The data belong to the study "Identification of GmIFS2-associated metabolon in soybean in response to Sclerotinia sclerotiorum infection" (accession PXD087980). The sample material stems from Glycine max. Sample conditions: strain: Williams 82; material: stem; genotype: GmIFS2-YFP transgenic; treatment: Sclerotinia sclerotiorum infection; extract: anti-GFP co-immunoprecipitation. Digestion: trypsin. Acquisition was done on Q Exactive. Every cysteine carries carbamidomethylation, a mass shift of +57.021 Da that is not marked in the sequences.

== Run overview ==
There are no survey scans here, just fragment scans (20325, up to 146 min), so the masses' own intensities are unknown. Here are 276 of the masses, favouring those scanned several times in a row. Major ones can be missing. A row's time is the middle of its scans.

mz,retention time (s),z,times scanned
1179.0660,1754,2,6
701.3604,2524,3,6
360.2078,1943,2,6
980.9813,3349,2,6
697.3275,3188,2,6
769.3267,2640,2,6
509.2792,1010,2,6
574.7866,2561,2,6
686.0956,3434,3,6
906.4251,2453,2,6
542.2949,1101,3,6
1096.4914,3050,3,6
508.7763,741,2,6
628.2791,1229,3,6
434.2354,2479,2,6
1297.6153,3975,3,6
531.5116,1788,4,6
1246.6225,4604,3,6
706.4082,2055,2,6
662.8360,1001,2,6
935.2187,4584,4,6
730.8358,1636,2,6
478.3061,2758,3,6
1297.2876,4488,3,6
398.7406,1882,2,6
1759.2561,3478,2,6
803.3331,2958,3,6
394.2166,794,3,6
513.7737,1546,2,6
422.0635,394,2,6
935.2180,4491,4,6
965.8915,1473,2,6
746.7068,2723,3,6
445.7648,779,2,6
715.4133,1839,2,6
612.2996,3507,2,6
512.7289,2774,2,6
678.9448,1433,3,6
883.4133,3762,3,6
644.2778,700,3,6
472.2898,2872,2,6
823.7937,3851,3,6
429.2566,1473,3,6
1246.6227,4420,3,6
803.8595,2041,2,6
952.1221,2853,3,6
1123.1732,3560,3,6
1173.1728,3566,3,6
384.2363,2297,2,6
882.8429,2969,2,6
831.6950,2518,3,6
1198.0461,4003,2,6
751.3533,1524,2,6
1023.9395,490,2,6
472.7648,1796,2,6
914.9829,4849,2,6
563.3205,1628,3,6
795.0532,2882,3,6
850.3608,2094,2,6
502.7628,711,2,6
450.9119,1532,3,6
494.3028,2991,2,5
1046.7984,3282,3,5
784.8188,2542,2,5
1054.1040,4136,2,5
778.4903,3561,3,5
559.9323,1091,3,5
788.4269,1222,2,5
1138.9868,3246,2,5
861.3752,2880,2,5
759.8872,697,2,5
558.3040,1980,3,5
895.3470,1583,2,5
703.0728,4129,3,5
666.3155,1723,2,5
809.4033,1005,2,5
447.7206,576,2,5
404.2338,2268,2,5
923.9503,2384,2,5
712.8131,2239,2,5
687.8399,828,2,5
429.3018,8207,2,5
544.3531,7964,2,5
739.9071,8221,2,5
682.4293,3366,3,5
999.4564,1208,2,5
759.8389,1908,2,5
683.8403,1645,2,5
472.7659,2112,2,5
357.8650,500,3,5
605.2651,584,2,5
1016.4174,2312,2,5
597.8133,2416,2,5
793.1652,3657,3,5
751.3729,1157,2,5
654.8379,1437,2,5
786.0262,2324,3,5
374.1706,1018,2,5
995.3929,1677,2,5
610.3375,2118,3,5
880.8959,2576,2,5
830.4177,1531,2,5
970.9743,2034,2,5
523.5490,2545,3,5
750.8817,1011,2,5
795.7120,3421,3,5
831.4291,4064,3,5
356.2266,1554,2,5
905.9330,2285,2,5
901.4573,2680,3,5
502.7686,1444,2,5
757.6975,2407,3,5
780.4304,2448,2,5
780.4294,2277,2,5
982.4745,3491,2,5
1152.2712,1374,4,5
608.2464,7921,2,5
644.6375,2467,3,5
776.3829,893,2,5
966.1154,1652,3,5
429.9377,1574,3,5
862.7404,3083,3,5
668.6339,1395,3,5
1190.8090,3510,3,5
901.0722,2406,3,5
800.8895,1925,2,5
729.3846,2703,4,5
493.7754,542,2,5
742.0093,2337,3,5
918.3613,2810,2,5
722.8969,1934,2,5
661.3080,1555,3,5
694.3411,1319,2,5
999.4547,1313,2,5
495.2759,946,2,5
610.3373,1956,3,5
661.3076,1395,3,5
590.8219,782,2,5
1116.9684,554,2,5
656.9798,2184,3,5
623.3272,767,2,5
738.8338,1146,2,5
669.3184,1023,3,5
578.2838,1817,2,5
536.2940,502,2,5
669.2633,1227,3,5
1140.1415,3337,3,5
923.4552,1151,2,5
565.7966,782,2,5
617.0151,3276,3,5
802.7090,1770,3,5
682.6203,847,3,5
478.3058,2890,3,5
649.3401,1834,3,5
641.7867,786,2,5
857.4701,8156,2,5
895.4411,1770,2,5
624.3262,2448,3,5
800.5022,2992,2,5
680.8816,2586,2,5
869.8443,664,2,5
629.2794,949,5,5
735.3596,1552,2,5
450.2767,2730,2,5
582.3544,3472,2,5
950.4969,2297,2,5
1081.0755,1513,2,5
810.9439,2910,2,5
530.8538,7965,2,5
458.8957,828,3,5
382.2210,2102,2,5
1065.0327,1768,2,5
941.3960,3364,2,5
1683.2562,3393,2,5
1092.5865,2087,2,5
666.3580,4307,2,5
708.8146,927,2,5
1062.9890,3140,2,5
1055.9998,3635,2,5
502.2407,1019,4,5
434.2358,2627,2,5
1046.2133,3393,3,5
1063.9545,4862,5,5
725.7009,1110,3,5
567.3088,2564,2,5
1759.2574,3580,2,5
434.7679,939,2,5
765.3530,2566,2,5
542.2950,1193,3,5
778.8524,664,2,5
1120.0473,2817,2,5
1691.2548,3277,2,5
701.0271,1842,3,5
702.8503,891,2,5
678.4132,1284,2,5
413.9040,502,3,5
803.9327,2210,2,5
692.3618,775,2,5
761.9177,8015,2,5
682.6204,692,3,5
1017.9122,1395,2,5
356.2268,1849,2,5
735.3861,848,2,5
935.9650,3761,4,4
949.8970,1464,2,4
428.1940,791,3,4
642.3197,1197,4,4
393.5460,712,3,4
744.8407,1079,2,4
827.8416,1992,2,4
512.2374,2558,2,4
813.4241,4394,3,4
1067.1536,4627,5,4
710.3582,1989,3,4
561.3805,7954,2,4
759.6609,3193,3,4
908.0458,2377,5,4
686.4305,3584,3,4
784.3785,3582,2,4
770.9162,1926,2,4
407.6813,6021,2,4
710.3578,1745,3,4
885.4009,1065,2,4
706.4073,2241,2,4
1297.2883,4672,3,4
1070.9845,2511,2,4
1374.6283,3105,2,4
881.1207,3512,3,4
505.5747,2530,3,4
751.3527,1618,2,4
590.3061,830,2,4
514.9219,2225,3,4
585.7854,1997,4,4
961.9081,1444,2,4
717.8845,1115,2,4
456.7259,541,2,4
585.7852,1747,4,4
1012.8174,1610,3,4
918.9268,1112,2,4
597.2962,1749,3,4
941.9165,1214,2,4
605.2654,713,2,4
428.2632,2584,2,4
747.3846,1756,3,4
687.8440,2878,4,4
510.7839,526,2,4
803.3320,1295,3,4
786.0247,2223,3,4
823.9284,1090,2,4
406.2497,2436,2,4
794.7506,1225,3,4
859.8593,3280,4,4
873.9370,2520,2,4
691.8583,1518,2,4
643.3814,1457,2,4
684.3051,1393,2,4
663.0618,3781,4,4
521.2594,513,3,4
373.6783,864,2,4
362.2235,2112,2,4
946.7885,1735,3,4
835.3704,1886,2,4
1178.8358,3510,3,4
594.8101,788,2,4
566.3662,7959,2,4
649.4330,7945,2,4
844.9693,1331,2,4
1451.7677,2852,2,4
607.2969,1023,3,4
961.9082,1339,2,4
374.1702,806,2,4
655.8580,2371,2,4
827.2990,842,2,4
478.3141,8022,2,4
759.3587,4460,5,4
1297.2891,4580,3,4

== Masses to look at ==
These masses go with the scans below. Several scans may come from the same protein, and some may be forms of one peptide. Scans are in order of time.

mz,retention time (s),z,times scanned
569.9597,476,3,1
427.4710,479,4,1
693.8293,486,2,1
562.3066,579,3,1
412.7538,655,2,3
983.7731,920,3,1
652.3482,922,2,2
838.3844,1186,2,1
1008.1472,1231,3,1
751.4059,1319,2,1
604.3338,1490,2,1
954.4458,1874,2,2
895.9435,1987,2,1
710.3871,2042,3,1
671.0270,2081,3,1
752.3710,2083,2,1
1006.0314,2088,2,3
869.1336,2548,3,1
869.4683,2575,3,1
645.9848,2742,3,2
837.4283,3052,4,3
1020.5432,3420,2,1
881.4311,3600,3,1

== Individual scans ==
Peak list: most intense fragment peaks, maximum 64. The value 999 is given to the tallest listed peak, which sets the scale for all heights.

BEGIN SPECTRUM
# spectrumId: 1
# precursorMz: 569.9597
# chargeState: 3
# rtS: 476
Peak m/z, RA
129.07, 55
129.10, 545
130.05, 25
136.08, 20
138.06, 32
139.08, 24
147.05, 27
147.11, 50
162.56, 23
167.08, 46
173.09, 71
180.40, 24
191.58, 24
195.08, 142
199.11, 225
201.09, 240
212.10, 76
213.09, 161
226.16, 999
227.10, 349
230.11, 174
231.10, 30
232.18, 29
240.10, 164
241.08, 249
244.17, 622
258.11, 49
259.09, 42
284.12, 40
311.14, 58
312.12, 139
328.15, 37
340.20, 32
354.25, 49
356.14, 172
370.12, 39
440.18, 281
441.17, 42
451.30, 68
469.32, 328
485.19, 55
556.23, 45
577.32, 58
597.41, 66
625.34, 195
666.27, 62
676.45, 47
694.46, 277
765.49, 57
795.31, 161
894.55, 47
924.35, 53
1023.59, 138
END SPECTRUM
Peak labels: y1-H2O = 129.10 | y1 = 147.11 | int. EA-CO = 173.09 | int. EP-CO = 199.11 | int. EA = 201.09 | y2-H2O = 226.16 | int. EP = 227.10 | a2 = 230.11 | int. EE-CO = 231.10 | b2-H2O = 240.10 | b2-NH3 = 241.08 | y2 = 244.17 | b2 = 258.11 | int. EE = 259.09 | b3-H2O = 311.14 | b3-NH3 = 312.12 | y3-H2O = 354.25 | int. EPE = 356.14 | b4-H2O = 440.18 | y4-H2O = 451.30 | y4 = 469.32 | int. EPEE = 485.19 | int. PEEEA = 556.23 | y5 = 597.41 | y11²⁺ = 625.34 | b6-H2O = 666.27 | y6 = 694.46 | y7 = 765.49 | b7-H2O = 795.31 | y8 = 894.55 | b8-H2O = 924.35 | y9 = 1023.59
Candidate sequences:
#1 QEAEPEEEAPKPKPK isolated at M+1, probability 0.99

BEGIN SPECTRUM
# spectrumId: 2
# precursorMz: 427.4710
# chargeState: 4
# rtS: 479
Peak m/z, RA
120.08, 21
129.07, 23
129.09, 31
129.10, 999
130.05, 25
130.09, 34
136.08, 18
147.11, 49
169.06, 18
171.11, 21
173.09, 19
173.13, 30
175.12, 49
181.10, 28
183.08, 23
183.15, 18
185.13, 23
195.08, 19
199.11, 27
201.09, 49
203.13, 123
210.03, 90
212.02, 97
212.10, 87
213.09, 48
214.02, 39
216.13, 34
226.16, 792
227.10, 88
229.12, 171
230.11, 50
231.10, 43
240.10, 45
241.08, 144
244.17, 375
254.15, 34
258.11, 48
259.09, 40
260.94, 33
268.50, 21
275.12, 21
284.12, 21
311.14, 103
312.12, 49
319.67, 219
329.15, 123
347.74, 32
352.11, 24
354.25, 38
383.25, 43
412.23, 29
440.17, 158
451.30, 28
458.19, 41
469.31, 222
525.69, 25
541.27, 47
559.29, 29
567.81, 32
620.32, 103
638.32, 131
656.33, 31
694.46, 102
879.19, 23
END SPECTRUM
Peak labels: y1-H2O = 129.10 | y1-NH3 = 130.09 | y1 = 147.11 | y2-H2O = 226.16 | a2 = 230.11 | b2-H2O = 240.10 | b2-NH3 = 241.08 | y2 = 244.17 | b2 = 258.11 | b3-H2O = 311.14 | b3-NH3 = 312.12 | b3 = 329.15 | y6²⁺ = 347.74 | y3-H2O = 354.25 | y7²⁺ = 383.25 | b4-H2O = 440.17 | y4-H2O = 451.30 | b4 = 458.19 | y4 = 469.31 | y10-H2O²⁺ = 567.81 | y6 = 694.46
Candidate sequences:
#1 QEAEPEEEAPKPKPK, probability 0.99

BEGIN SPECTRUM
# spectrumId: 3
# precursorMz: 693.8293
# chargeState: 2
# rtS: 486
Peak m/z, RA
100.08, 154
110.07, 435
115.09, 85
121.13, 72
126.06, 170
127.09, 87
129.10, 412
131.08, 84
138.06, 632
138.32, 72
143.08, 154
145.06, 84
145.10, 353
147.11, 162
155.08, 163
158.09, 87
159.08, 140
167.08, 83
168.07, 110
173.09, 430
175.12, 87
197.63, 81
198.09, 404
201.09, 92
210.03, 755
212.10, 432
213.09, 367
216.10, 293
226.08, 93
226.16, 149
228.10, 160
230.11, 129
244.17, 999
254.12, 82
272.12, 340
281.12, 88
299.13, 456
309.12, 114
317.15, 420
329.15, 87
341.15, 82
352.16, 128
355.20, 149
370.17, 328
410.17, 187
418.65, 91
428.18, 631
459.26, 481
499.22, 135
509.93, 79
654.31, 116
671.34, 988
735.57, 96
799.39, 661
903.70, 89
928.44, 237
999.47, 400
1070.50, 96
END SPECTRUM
Peak labels: int. AA-CO = 115.09 | y1-H2O = 129.10 | int. TG-CO = 131.08 | int. AA = 143.08 | int. GS = 145.06 | a2 = 145.10 | y1 = 147.11 | b2-H2O = 155.08 | int. TG = 159.08 | b2 = 173.09 | int. SQ-H2O = 198.09 | int. AE = 201.09 | b3-H2O = 212.10 | int. PD = 213.09 | int. SQ = 216.10 | y2-H2O = 226.16 | b3 = 230.11 | y2 = 244.17 | int. AAE-H2O = 254.12 | int. AAE = 272.12 | b4-H2O = 299.13 | b4 = 317.15 | int. AAEG = 329.15 | y3-NH3 = 355.20 | b5-H2O = 370.17 | int. PDSQ = 428.18 | y4 = 459.26 | y6-NH3 = 654.31 | y6 = 671.34 | y8 = 799.39 | y9 = 928.44 | y10 = 999.47 | y11 = 1070.50
Candidate sequences:
#1 ATGSAAEGAPDSQPK, probability 0.99

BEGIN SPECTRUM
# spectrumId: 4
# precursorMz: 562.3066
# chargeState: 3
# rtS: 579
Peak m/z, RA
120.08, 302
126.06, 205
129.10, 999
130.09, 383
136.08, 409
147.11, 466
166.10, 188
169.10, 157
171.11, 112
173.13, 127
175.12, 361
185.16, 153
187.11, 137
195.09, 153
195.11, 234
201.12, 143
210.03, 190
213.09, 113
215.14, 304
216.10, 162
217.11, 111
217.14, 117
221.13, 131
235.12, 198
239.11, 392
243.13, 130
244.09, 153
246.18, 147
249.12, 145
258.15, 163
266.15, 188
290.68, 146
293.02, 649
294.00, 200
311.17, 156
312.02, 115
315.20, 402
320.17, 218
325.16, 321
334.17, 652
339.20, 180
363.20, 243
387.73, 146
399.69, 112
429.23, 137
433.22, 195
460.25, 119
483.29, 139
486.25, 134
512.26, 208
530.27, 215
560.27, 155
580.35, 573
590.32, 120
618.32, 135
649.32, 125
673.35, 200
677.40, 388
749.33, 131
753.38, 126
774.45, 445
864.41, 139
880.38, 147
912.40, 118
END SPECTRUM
Peak labels: y1-H2O = 129.10 | y1-NH3 = 130.09 | y1 = 147.11 | y2-NH3 = 201.12 | b4²⁺ = 217.11 | b2 = 239.11 | int. PPA = 266.15 | y6²⁺ = 290.68 | y3 = 315.20 | b6-H2O²⁺ = 325.16 | b6²⁺ = 334.17 | y7²⁺ = 339.20 | int. PPPA = 363.20 | y8²⁺ = 387.73 | b7²⁺ = 399.69 | int. PPPH = 429.23 | b4 = 433.22 | int. PPPPA = 460.25 | y5 = 483.29 | b5-H2O = 512.26 | b5 = 530.27 | int. PPPHM = 560.27 | y6 = 580.35 | b6-H2O = 649.32 | int. PPPHMI = 673.35 | y7 = 677.40 | y8 = 774.45
Candidate sequences:
#1 HTPPPHMIPPPPAPAK, probability 0.99

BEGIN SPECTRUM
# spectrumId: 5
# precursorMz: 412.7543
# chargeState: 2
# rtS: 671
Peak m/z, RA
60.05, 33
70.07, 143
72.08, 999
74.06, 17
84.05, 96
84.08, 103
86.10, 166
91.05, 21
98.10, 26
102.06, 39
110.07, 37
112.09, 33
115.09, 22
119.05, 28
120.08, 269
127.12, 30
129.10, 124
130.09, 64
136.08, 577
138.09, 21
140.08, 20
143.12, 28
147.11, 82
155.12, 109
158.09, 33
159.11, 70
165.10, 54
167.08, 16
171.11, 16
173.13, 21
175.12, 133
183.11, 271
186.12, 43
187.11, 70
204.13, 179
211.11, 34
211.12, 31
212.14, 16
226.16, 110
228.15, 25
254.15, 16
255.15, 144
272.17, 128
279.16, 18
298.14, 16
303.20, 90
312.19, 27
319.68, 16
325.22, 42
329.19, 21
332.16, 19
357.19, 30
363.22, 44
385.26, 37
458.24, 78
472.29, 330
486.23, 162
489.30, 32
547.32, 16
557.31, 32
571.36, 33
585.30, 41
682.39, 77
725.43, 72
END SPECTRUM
Peak labels: Imm-P = 70.07 | Imm-V = 72.08 | Imm-E-H2O = 84.05 | Imm-K-NH3 = 84.08 | Imm-E = 102.06 | Imm-R-NH3 = 112.09 | y1-NH3 = 158.09 | y1 = 175.12 | b2 = 226.16 | y2-NH3 = 255.15 | y2 = 272.17 | b3 = 325.22
Candidate sequences:
#1 KPVEVPR, probability 0.80
Further peaks fit a co-eluting peptide: AREEVYSVVGK [z=3] - y1 = 147.11 | y2 = 204.13 | b2 = 228.15 | y3 = 303.20 | b3 = 357.19 | b4 = 486.23 | y5 = 489.30 | b5 = 585.30

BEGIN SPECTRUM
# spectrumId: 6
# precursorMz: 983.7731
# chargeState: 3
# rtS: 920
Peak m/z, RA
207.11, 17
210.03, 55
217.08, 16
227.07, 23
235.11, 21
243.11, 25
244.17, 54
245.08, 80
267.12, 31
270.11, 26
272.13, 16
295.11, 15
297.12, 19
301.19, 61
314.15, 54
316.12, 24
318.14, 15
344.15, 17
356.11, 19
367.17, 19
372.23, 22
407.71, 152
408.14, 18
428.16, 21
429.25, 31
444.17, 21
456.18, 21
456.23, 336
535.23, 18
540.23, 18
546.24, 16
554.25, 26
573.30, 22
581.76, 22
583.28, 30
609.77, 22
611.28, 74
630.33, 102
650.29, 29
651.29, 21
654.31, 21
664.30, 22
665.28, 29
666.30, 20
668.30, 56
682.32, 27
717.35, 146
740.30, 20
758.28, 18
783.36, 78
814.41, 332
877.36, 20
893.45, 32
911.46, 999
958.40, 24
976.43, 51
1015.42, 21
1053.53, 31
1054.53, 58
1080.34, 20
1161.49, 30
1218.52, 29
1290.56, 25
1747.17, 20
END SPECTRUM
Peak labels: int. YA-CO = 207.11 | int. ED-CO = 217.08 | int. ED-H2O = 227.07 | int. YA = 235.11 | int. QGG = 243.11 | y2 = 244.17 | int. ED = 245.08 | a2 = 267.12 | int. GPD = 270.11 | int. DVG = 272.13 | b2 = 295.11 | y3 = 301.19 | int. QGGA = 314.15 | int. AED = 316.12 | y4 = 372.23 | y10²⁺ = 407.71 | int. DEY = 408.14 | y5 = 429.25 | y11²⁺ = 456.23 | y7 = 573.30 | y8 = 630.33 | b7 = 665.28 | y9 = 717.35 | y10 = 814.41 | b9 = 877.36 | y11-H2O = 893.45 | y11 = 911.46 | b10-H2O = 958.40 | b10 = 976.43 | b11-H2O = 1015.42 | y13 = 1053.53 | b13 = 1161.49 | b14 = 1218.52
Candidate sequences:
#1 MYQGGAGPDVGGAGAAEDEYAAPPSGGSGAGPK, probability 0.99

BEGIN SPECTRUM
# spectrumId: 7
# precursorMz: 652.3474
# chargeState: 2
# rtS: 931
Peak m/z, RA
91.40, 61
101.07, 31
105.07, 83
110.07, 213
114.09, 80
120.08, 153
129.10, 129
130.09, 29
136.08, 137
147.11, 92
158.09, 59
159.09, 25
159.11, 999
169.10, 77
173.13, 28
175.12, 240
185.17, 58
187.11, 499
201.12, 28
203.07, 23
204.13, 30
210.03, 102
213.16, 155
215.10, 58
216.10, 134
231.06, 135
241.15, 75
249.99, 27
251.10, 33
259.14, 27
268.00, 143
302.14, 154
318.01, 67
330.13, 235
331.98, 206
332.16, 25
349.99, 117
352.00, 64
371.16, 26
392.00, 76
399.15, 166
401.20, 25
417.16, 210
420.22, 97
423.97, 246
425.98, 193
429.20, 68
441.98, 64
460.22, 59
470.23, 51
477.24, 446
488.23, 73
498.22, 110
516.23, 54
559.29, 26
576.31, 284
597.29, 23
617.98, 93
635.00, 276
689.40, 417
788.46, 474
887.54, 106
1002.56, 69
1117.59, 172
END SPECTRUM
Peak labels: y1-NH3 = 158.09 | a2 = 159.11 | b2-H2O = 169.10 | y1 = 175.12 | int. VL-CO = 185.17 | b2 = 187.11 | int. DD-CO = 203.07 | int. VL = 213.16 | int. VD = 215.10 | int. DD = 231.06 | y2-NH3 = 259.14 | b3 = 302.14 | int. VDD = 330.13 | b4-H2O = 399.15 | b4 = 417.16 | y4 = 420.22 | int. VDDV = 429.20 | y5-NH3 = 460.22 | y5 = 477.24 | a5 = 488.23 | b5-H2O = 498.22 | b5 = 516.23 | y11²⁺ = 559.29 | y6 = 576.31 | b6-H2O = 597.29 | y7 = 689.40 | y8 = 788.46 | y9 = 887.54 | y10 = 1002.56 | y11 = 1117.59
Candidate sequences:
#1 SVDDVVLVGGSTR, probability 0.99

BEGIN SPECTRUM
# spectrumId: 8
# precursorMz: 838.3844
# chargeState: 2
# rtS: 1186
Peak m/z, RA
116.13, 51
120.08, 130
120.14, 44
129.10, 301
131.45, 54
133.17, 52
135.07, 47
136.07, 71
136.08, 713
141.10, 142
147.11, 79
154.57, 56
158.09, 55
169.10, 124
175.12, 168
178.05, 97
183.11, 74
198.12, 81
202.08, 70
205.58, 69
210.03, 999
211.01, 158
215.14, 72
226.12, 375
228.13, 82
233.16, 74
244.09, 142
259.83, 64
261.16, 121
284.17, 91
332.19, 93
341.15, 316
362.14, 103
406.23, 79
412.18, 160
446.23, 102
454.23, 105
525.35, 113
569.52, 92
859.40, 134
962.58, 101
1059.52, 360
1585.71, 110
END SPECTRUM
Peak labels: y1-H2O = 129.10 | Imm-Y = 136.08 | a2 = 141.10 | y1 = 147.11 | b2 = 169.10 | y2 = 261.16 | y3 = 332.19 | int. PQD = 341.15 | b4 = 412.18 | int. PQDL = 454.23 | y7 = 859.40
Candidate sequences:
#1 APQDLYESYYNANK, probability 0.99

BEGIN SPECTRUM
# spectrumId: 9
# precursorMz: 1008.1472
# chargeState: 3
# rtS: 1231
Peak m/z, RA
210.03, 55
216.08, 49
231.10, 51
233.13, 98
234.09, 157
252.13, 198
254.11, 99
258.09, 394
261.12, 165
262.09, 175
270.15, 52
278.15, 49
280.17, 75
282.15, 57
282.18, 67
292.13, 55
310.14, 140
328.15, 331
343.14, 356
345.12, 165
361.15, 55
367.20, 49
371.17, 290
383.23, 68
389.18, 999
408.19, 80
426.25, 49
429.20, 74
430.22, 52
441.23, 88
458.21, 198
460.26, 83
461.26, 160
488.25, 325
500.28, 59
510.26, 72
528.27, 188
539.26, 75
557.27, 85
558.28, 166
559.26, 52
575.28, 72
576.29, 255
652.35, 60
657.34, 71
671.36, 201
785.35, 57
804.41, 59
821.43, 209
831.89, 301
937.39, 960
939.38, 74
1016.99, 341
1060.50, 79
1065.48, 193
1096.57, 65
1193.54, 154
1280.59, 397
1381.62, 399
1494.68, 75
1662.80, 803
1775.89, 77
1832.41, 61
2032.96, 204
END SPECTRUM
Peak labels: b6-H2O = 557.27 | b6-H2O M+1 = 558.28 | b6 = 575.28 | b6 M+1 = 576.29 | y14²⁺ = 831.89 | y18-H2O²⁺ = 1065.48 | y22²⁺ = 1280.59 | b25²⁺ = 1381.62 | y14 = 1662.80 | y15 = 1775.89
Candidate sequences:
#1 SMSVGLGLEENELKEGANEDDMHYLLK isolated at M+1, probability 0.30

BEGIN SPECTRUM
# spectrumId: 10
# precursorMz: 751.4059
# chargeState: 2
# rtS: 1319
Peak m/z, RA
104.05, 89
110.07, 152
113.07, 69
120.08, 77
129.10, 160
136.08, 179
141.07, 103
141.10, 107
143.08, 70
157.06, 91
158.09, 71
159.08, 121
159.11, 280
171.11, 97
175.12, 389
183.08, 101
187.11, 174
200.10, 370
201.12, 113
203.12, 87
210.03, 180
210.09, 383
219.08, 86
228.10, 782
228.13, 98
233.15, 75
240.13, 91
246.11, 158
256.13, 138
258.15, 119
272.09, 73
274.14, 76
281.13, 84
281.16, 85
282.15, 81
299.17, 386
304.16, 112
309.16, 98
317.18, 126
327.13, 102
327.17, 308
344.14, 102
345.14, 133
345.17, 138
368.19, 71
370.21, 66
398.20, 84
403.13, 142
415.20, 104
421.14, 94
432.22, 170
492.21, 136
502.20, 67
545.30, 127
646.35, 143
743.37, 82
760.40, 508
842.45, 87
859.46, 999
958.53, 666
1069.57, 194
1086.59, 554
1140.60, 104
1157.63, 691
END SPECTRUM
Peak labels: b2-H2O = 141.07 | y1-NH3 = 158.09 | b2 = 159.08 | int. SV-CO = 159.11 | int. VA = 171.11 | y1 = 175.12 | int. SV = 187.11 | int. AQ = 200.10 | b3-H2O = 228.10 | int. SVA-H2O = 240.13 | b3 = 246.11 | int. SSV-H2O = 256.13 | int. SVA = 258.15 | int. SSV = 274.14 | int. VAQ = 299.17 | y2 = 304.16 | a4 = 317.18 | b4-H2O = 327.17 | b4 = 345.17 | b5-H2O = 398.20 | y3-NH3 = 415.20 | y3 = 432.22 | y4 = 545.30 | y5 = 646.35 | y6-NH3 = 743.37 | y6 = 760.40 | y7 = 859.46 | y8 = 958.53 | y9-NH3 = 1069.57 | y9 = 1086.59 | y10-NH3 = 1140.60 | y10 = 1157.63
Candidate sequences:
#1 ASSVAQVVNTLQER, probability 0.99

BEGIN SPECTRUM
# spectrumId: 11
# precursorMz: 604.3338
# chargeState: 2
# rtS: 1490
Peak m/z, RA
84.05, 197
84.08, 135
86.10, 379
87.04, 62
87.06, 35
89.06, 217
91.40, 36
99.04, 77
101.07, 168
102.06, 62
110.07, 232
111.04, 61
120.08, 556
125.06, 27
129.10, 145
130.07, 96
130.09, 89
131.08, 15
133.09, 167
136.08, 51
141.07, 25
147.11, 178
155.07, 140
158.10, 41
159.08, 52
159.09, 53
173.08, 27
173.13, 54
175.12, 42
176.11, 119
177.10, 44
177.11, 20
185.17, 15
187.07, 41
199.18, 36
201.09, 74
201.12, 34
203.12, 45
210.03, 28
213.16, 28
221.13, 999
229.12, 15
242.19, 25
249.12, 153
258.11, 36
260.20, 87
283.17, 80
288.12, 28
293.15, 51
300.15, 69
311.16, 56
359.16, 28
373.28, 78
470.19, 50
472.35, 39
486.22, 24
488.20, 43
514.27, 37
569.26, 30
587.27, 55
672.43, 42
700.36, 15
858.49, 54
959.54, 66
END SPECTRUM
Peak labels: Imm-E-H2O = 84.05 | Imm-K-NH3 = 84.08 | Imm-L/I = 86.10 | Imm-E = 102.06 | Imm-F = 120.08 | y1-H2O = 129.10 | y1-NH3 = 130.09 | int. TG-CO = 131.08 | int. TG-H2O = 141.07 | y1 = 147.11 | int. TG = 159.08 | int. VL-CO = 185.17 | int. GE = 187.07 | int. EA = 201.09 | int. EV-CO = 201.12 | int. VL = 213.16 | a2 = 221.13 | int. EV = 229.12 | y2-H2O = 242.19 | b2 = 249.12 | int. GEA = 258.11 | y2 = 260.20 | int. TGE = 288.12 | int. AEV = 300.15 | int. TGEA = 359.16 | y3 = 373.28 | y4 = 472.35 | y6 = 672.43 | y8 = 858.49 | y9 = 959.54
Candidate sequences:
#1 TFTGEAEVLLK, probability 0.99

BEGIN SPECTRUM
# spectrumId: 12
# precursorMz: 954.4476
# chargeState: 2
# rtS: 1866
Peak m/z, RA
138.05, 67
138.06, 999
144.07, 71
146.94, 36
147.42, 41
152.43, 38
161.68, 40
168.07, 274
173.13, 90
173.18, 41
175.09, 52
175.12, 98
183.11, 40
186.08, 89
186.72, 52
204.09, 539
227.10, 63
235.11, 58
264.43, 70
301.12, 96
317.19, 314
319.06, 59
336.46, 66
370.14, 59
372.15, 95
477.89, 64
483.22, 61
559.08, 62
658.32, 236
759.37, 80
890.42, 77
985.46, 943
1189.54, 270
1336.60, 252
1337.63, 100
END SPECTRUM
Peak labels: a2 = 173.13 | y1 = 175.12 | b2-H2O = 183.11 | int. PE = 227.10 | int. DGGA = 301.12 | y3 = 317.19 | b6-H2O = 483.22 | y6 = 658.32 | y7 = 759.37 | y9 = 985.46 | y11 = 1189.54
Candidate sequences:
#1 SIDGGAAFGFPETPEDAAR, probability 0.90

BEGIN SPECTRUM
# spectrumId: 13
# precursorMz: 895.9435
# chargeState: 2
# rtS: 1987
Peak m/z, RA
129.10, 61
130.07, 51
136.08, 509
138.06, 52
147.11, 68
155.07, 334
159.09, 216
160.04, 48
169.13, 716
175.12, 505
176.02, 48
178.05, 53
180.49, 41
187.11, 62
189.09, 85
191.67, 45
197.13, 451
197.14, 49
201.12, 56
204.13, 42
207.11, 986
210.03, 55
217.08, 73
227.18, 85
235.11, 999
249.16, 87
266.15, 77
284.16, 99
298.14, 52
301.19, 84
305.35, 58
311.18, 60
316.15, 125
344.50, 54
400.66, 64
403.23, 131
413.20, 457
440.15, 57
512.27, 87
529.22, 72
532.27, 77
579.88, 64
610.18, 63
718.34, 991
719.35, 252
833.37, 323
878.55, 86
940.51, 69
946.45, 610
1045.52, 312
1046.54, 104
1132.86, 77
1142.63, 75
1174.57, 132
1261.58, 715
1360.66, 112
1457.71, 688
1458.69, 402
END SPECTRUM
Peak labels: Imm-Y = 136.08 | int. VP-CO = 169.13 | y1 = 175.12 | int. VS = 187.11 | int. SE-CO = 189.09 | int. VP = 197.13 | a2 = 207.11 | int. SE = 217.08 | b2 = 235.11 | int. PVS-H2O = 266.15 | int. PVS = 284.16 | int. VSE-H2O = 298.14 | int. VSE = 316.15 | y3 = 403.23 | int. PVSE = 413.20 | int. PVSEV = 512.27 | y4 = 532.27 | y6 = 718.34 | y7 = 833.37 | b9-H2O = 940.51 | y8 = 946.45 | y9 = 1045.52 | y10 = 1174.57 | y11 = 1261.58 | y12 = 1360.66 | y13 = 1457.71
Candidate sequences:
#1 AYVPVSEVLDGEEIDR, probability 0.99

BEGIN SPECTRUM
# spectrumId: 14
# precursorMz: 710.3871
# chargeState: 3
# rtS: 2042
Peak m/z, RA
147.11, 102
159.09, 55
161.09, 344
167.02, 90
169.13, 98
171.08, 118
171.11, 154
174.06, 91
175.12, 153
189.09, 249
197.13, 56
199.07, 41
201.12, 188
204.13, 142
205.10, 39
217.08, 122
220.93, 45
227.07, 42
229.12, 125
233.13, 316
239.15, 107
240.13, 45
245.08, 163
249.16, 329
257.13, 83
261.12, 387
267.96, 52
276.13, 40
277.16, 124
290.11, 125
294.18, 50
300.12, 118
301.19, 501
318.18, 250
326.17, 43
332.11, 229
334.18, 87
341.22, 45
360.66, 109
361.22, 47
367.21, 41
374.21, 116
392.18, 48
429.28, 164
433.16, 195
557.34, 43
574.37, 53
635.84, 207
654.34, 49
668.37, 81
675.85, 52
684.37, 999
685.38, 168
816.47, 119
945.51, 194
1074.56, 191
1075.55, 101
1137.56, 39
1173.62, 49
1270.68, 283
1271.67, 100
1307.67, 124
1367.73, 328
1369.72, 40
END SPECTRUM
Peak labels: b2 = 171.11 | y1 = 175.12 | int. GFA = 276.13 | int. PPV = 294.18 | b3 = 318.18 | int. PVE = 326.17 | int. PYL = 374.21 | y5-NH3 = 557.34 | y5 = 574.37 | y12²⁺ = 635.84 | y13-NH3²⁺ = 675.85 | y13²⁺ = 684.37 | y8 = 816.47 | y9 = 945.51 | y10 = 1074.56 | y11 = 1173.62 | y12 = 1270.68 | y13 = 1367.73
Candidate sequences:
#1 LGFAPYLPPVEEGANSALKR, probability 0.99

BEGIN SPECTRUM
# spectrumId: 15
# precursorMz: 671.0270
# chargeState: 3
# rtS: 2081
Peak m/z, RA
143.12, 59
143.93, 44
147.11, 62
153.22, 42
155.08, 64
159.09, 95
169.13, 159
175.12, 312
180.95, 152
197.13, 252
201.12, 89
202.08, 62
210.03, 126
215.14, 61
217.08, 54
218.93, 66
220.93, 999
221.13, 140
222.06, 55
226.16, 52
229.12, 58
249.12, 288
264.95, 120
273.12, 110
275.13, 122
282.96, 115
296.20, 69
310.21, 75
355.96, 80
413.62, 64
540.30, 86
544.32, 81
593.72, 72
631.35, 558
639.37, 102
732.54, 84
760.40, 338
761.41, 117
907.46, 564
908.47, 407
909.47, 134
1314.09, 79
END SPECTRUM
Peak labels: int. GP = 155.08 | a2 = 169.13 | y1 = 175.12 | b2 = 197.13 | int. SN = 202.08 | int. ES = 217.08 | int. SNA = 273.12 | b3 = 296.20 | int. PVL = 310.21 | y5 = 544.32 | y6 = 631.35 | b6 = 639.37 | y7 = 760.40 | y8 = 907.46 | b9 = 908.47
Candidate sequences:
#1 VPVLETPDGPVFESNAIAR, probability 0.90

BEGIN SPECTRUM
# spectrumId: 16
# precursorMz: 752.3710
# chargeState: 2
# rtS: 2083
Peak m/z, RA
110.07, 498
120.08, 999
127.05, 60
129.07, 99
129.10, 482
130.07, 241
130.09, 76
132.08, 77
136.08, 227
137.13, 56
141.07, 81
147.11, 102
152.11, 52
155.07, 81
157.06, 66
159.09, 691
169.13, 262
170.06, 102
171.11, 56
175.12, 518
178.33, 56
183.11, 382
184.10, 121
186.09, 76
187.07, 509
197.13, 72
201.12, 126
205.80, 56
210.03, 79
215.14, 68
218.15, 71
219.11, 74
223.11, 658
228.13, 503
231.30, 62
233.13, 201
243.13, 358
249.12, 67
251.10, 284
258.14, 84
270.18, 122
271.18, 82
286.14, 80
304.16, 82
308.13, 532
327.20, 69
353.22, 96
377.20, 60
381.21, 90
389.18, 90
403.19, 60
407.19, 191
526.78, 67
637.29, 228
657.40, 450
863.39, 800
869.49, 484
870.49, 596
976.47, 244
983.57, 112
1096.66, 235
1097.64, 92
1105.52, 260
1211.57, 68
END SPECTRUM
Peak labels: Imm-F = 120.08 | y1 = 175.12 | b2 = 187.07 | a3 = 258.14 | int. GVL = 270.18 | b3 = 286.14 | y2 = 304.16 | b4-H2O = 381.21 | y5 = 637.29 | y7 = 863.39 | y8 = 976.47 | y9 = 1105.52
Candidate sequences:
#1 EGVLELPEGFEER, probability 0.99
Further peaks fit a co-eluting peptide: SYGVLIPDQGIALR [z=2] - b2 = 251.10 | b3 = 308.13 | b4 = 407.19 | y6 = 657.40 | y8 = 869.49

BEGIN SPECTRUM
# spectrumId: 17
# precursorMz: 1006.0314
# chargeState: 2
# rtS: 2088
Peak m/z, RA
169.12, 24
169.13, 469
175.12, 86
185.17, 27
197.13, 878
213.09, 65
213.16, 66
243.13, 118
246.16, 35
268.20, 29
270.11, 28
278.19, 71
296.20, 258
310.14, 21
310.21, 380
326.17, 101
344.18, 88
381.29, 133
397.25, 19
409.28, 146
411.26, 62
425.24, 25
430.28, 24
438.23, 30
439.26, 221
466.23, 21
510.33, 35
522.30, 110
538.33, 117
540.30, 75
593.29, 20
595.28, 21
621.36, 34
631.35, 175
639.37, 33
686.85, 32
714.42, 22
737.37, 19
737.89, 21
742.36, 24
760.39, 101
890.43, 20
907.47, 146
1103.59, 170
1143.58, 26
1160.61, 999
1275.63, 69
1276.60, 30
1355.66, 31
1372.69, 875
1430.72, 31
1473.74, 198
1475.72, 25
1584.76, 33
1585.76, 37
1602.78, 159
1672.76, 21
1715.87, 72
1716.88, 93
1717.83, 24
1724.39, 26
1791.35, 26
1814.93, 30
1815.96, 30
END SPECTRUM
The same neutral mass as scan 15, at another charge and at about the same time. Recurring here: that scan's b2, b3, b6, y1, y6, y7 and y8.
Peak labels: a2 = 169.13 | y1 = 175.12 | int. VL-CO = 185.17 | b2 = 197.13 | int. PD = 213.09 | int. VL = 213.16 | int. LE = 243.13 | y2 = 246.16 | a3 = 268.20 | int. PDG = 270.11 | b3-H2O = 278.19 | b3 = 296.20 | int. PVL = 310.21 | int. LET-H2O = 326.17 | int. LET = 344.18 | a4 = 381.29 | b4 = 409.28 | y4 = 430.28 | int. PVLE = 439.26 | int. PDGPV = 466.23 | a5 = 510.33 | b5 = 538.33 | int. PVLET = 540.30 | b6-H2O = 621.36 | y6 = 631.35 | b6 = 639.37 | y13²⁺ = 686.85 | y14²⁺ = 737.37 | y7 = 760.39 | y8-NH3 = 890.43 | y8 = 907.47 | y10 = 1103.59 | y11-NH3 = 1143.58 | y11 = 1160.61 | y12 = 1275.63 | y13-NH3 = 1355.66 | y13 = 1372.69 | y14 = 1473.74 | y15-H2O = 1584.76 | y15-NH3 = 1585.76 | y15 = 1602.78 | y16 = 1715.87 | y16 M+1 = 1716.88 | y17 = 1814.93
Candidate sequences:
#1 VPVLETPDGPVFESNAIAR, probability 0.99

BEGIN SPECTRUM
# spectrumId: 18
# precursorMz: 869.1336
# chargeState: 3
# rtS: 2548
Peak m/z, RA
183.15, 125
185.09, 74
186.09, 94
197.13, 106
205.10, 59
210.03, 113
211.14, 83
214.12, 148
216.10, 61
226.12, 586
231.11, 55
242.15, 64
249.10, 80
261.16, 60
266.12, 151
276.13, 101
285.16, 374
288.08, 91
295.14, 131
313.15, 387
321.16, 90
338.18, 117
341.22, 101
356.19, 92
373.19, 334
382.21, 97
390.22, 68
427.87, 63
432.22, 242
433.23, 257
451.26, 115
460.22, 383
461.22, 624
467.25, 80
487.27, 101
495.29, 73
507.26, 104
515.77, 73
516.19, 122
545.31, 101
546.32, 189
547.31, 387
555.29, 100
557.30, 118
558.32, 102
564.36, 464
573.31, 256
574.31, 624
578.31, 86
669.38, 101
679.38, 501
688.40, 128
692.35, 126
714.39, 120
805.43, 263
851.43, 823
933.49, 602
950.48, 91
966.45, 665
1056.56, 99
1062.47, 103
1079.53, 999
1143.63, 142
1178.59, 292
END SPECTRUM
Peak labels: int. PI-CO = 183.15 | int. NA = 186.09 | int. PI = 211.14 | int. VN = 214.12 | int. QP = 226.12 | b3 = 242.15 | int. QH = 266.12 | int. AVN = 285.16 | int. DGD = 288.08 | y2-NH3 = 321.16 | y2 = 338.18 | b4 = 356.19 | y3 = 451.26 | b9²⁺ = 467.25 | int. PIVNA = 495.29 | b10-NH3²⁺ = 507.26 | b10²⁺ = 515.77 | y5 = 679.38 | b14²⁺ = 714.39 | b8 = 805.43 | y7 = 851.43 | b9 = 933.49 | y8 = 966.45 | y9 = 1079.53 | b11 = 1143.63 | y10 = 1178.59
Candidate sequences:
#1 AAVNALQHQPIVNAVIDGDDIIYR, probability 0.99

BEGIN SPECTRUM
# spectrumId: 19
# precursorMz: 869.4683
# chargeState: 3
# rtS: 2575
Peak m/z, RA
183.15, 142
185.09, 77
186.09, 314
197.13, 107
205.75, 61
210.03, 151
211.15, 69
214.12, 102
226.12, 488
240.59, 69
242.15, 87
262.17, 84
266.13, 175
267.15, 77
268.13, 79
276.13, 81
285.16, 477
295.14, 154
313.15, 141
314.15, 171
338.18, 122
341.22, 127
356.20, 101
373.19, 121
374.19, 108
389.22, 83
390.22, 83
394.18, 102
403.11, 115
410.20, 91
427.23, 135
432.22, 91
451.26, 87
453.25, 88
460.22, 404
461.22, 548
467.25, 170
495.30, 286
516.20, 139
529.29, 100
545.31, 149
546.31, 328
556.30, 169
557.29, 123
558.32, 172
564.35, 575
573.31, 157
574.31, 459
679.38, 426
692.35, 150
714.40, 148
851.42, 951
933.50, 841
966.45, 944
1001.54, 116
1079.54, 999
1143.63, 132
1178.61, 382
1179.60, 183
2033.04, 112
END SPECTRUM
Peak labels: int. PI-CO = 183.15 | int. NA = 186.09 | int. PI = 211.15 | int. VN = 214.12 | int. QP = 226.12 | b3 = 242.15 | int. QH = 266.13 | int. AVN = 285.16 | y2 = 338.18 | b4 = 356.20 | int. QHQ = 394.18 | int. DGDD = 403.11 | b5-NH3 = 410.20 | b5 = 427.23 | y3 = 451.26 | b9²⁺ = 467.25 | int. PIVNA = 495.30 | y4 = 564.35 | y5 = 679.38 | b14²⁺ = 714.40 | y7 = 851.42 | b9 = 933.50 | y8 = 966.45 | y9 = 1079.54 | b11 = 1143.63 | y10 = 1178.61
Candidate sequences:
#1 AAVNALQHQPIVNAVIDGDDIIYR isolated at M+1, probability 0.99

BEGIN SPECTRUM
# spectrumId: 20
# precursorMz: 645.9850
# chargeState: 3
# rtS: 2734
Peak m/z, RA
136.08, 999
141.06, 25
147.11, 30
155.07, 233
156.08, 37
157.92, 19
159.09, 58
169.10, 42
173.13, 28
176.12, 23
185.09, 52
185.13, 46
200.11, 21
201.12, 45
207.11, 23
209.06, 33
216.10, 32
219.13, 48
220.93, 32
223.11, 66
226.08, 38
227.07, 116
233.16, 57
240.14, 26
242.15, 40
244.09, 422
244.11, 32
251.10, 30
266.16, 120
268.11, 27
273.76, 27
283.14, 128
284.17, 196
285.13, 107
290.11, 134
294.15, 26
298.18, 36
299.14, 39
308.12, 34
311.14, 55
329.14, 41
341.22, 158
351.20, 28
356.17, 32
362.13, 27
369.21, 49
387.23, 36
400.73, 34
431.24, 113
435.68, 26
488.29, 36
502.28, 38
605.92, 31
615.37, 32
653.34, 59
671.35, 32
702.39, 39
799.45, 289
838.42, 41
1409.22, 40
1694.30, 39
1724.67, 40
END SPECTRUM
Peak labels: Imm-Y = 136.08 | y1 = 147.11 | int. SL-CO = 173.13 | int. PS = 185.09 | int. LA = 185.13 | int. SL = 201.12 | a2 = 216.10 | int. SY-CO = 223.11 | b2-H2O = 226.08 | b2-NH3 = 227.07 | int. QI = 242.15 | b2 = 244.09 | int. SY = 251.10 | y2-H2O = 266.16 | int. YF-CO = 283.14 | y2 = 284.17 | int. FH = 285.13 | int. GSY-H2O = 290.11 | int. PSL = 298.18 | int. GSY = 308.12 | int. YF = 311.14 | int. AFH = 356.17 | int. PSLA = 369.21 | y3 = 431.24 | y4 = 502.28 | y5 = 615.37 | int. PSLAFH = 653.34 | y6 = 702.39 | y7 = 799.45 | y14-NH3²⁺ = 838.42
Candidate sequences:
#1 DQIGSYFYYPSLAFHK, probability 0.99

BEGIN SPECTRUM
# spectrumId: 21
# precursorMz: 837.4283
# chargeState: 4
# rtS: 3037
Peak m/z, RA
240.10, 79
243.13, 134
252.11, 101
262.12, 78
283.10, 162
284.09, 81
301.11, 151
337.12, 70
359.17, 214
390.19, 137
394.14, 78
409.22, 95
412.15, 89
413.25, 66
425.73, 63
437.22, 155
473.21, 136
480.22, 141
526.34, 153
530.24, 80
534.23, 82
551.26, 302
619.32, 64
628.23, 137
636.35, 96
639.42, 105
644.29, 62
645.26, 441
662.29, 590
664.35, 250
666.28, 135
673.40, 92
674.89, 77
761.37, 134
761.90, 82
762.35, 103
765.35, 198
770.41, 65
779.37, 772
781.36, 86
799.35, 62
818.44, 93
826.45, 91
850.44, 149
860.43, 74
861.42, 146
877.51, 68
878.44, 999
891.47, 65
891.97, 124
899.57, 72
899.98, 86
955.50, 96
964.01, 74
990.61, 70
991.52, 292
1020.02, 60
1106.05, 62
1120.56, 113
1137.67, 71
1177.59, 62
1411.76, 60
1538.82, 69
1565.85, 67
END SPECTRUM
Peak labels: nothing assigned
Candidate sequences: unknown

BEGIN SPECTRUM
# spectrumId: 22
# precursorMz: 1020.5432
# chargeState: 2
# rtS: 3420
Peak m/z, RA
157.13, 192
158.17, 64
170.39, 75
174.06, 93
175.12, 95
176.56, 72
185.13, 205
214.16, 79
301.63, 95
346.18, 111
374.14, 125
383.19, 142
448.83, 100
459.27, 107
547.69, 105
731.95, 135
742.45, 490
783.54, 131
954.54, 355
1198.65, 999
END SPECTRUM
Peak labels: a2 = 157.13 | y1 = 175.12 | b2 = 185.13 | y3 = 346.18 | int. PDGI = 383.19 | y4 = 459.27 | y7 = 742.45 | y9 = 954.54 | y11 = 1198.65
Candidate sequences:
#1 AILDGGSDLPFPDGIIINGR, probability 0.70
#2 AILDGGSDLPFPDGLIINGR, probability 0.20
Leucine and isoleucine cannot be told apart here.

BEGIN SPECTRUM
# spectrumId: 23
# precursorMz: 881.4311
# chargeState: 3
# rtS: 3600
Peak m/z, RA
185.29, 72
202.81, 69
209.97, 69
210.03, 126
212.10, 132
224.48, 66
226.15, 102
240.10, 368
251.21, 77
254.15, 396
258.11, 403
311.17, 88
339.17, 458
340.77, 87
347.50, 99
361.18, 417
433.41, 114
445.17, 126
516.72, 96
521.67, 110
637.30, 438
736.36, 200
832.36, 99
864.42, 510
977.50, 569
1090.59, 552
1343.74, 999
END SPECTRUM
Peak labels: b2-H2O = 240.10 | int. PGV = 254.15 | b2 = 258.11 | b3-H2O = 339.17 | y3 = 361.18 | y5 = 637.30 | y6 = 736.36 | y7 = 864.42 | y8 = 977.50 | y9 = 1090.59 | y12 = 1343.74
Candidate sequences:
#1 EQVFSTYSDNQPGVLIQVFEGER, probability 0.90

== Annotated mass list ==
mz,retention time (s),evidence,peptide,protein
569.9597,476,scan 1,QEAEPEEEAPKPKPK isolated at M+1,EF1BGAMMA3
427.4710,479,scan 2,QEAEPEEEAPKPKPK,EF1BGAMMA3
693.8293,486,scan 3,ATGSAAEGAPDSQPK,Clathrin light chain (C6TG81)
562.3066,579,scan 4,HTPPPHMIPPPPAPAK,Clathrin light chain (C6TG81)
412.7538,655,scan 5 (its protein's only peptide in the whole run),KPVEVPR (uncertain),"PHD-type domain-containing protein (K7LTR1), if the peptide is right (rests on one peptide)"
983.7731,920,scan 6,MYQGGAGPDVGGAGAAEDEYAAPPSGGSGAGPK,Uncharacterized protein (A0A0R0KKU3)
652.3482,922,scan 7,SVDDVVLVGGSTR,Uncharacterized protein (A0A0R0KKU3)
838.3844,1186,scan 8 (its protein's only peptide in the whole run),APQDLYESYYNANK,Histidine kinase/HSP90-like ATPase domain-containing protein (I1MC31) (rests on one peptide)
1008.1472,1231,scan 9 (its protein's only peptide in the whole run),SMSVGLGLEENELKEGANEDDMHYLLK isolated at M+1 (only a guess),"gmfls1, if the peptide is right (rests on one peptide)"
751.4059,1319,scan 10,ASSVAQVVNTLQER,atpA
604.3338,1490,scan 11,TFTGEAEVLLK,atpA
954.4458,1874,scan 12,SIDGGAAFGFPETPEDAAR,Phospholipase D (I1KH24)
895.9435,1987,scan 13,AYVPVSEVLDGEEIDR,Phospholipase D (I1KH24)
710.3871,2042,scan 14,LGFAPYLPPVEEGANSALKR,EF1BGAMMA3
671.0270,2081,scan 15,VPVLETPDGPVFESNAIAR,EF1BGAMMA3
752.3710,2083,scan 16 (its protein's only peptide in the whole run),EGVLELPEGFEER,GmSGT3 (rests on one peptide)
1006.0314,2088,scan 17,VPVLETPDGPVFESNAIAR,EF1BGAMMA3
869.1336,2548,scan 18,AAVNALQHQPIVNAVIDGDDIIYR,dihydrolipoyllysine-residue succinyltransferase (I1M6P8)
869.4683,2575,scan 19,AAVNALQHQPIVNAVIDGDDIIYR isolated at M+1,dihydrolipoyllysine-residue succinyltransferase (I1M6P8)
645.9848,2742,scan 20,DQIGSYFYYPSLAFHK,Uncharacterized protein (I1KFE9)
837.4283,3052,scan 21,unlabelled,-
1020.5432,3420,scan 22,AILDGGSDLPFPDGIIINGR (I or L uncertain),Uncharacterized protein (I1KFE9)
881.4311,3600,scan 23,EQVFSTYSDNQPGVLIQVFEGER,Uncharacterized protein (A0A0R0KKU3)

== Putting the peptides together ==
- Scans 1, 2, 14, 15 and 17: 3 peptides of EF1Bgamma class glutathione S-transferase (EF1BGAMMA3, C6TNT2). These scans cover residues 54-72, 117-136 and 246-260 of its 419 residues.
- Scans 3 and 4: 2 peptides of Clathrin light chain (LOC100813474, C6TG81). These scans cover residues 244-259 and 275-289 of its 313 residues.
- Scans 6, 7 and 23: 3 peptides of Uncharacterized protein (LOC100798307, A0A0R0KKU3). These scans cover residues 336-348, 431-453 and 616-648 of its 653 residues.
- Scans 10 and 11: 2 peptides of ATP synthase subunit alpha, chloroplastic (atpA, Q2PMS8). These scans cover residues 203-216 and 481-491 of its 510 residues.
- Scans 12 and 13: 2 peptides of Phospholipase D (LOC100794849, I1KH24). These scans cover residues 109-124 and 468-486 of its 809 residues.
- Scans 20 and 22: 2 peptides of Uncharacterized protein (LOC100797670, I1KFE9). These scans cover residues 118-133 and 177-196 of its 537 residues.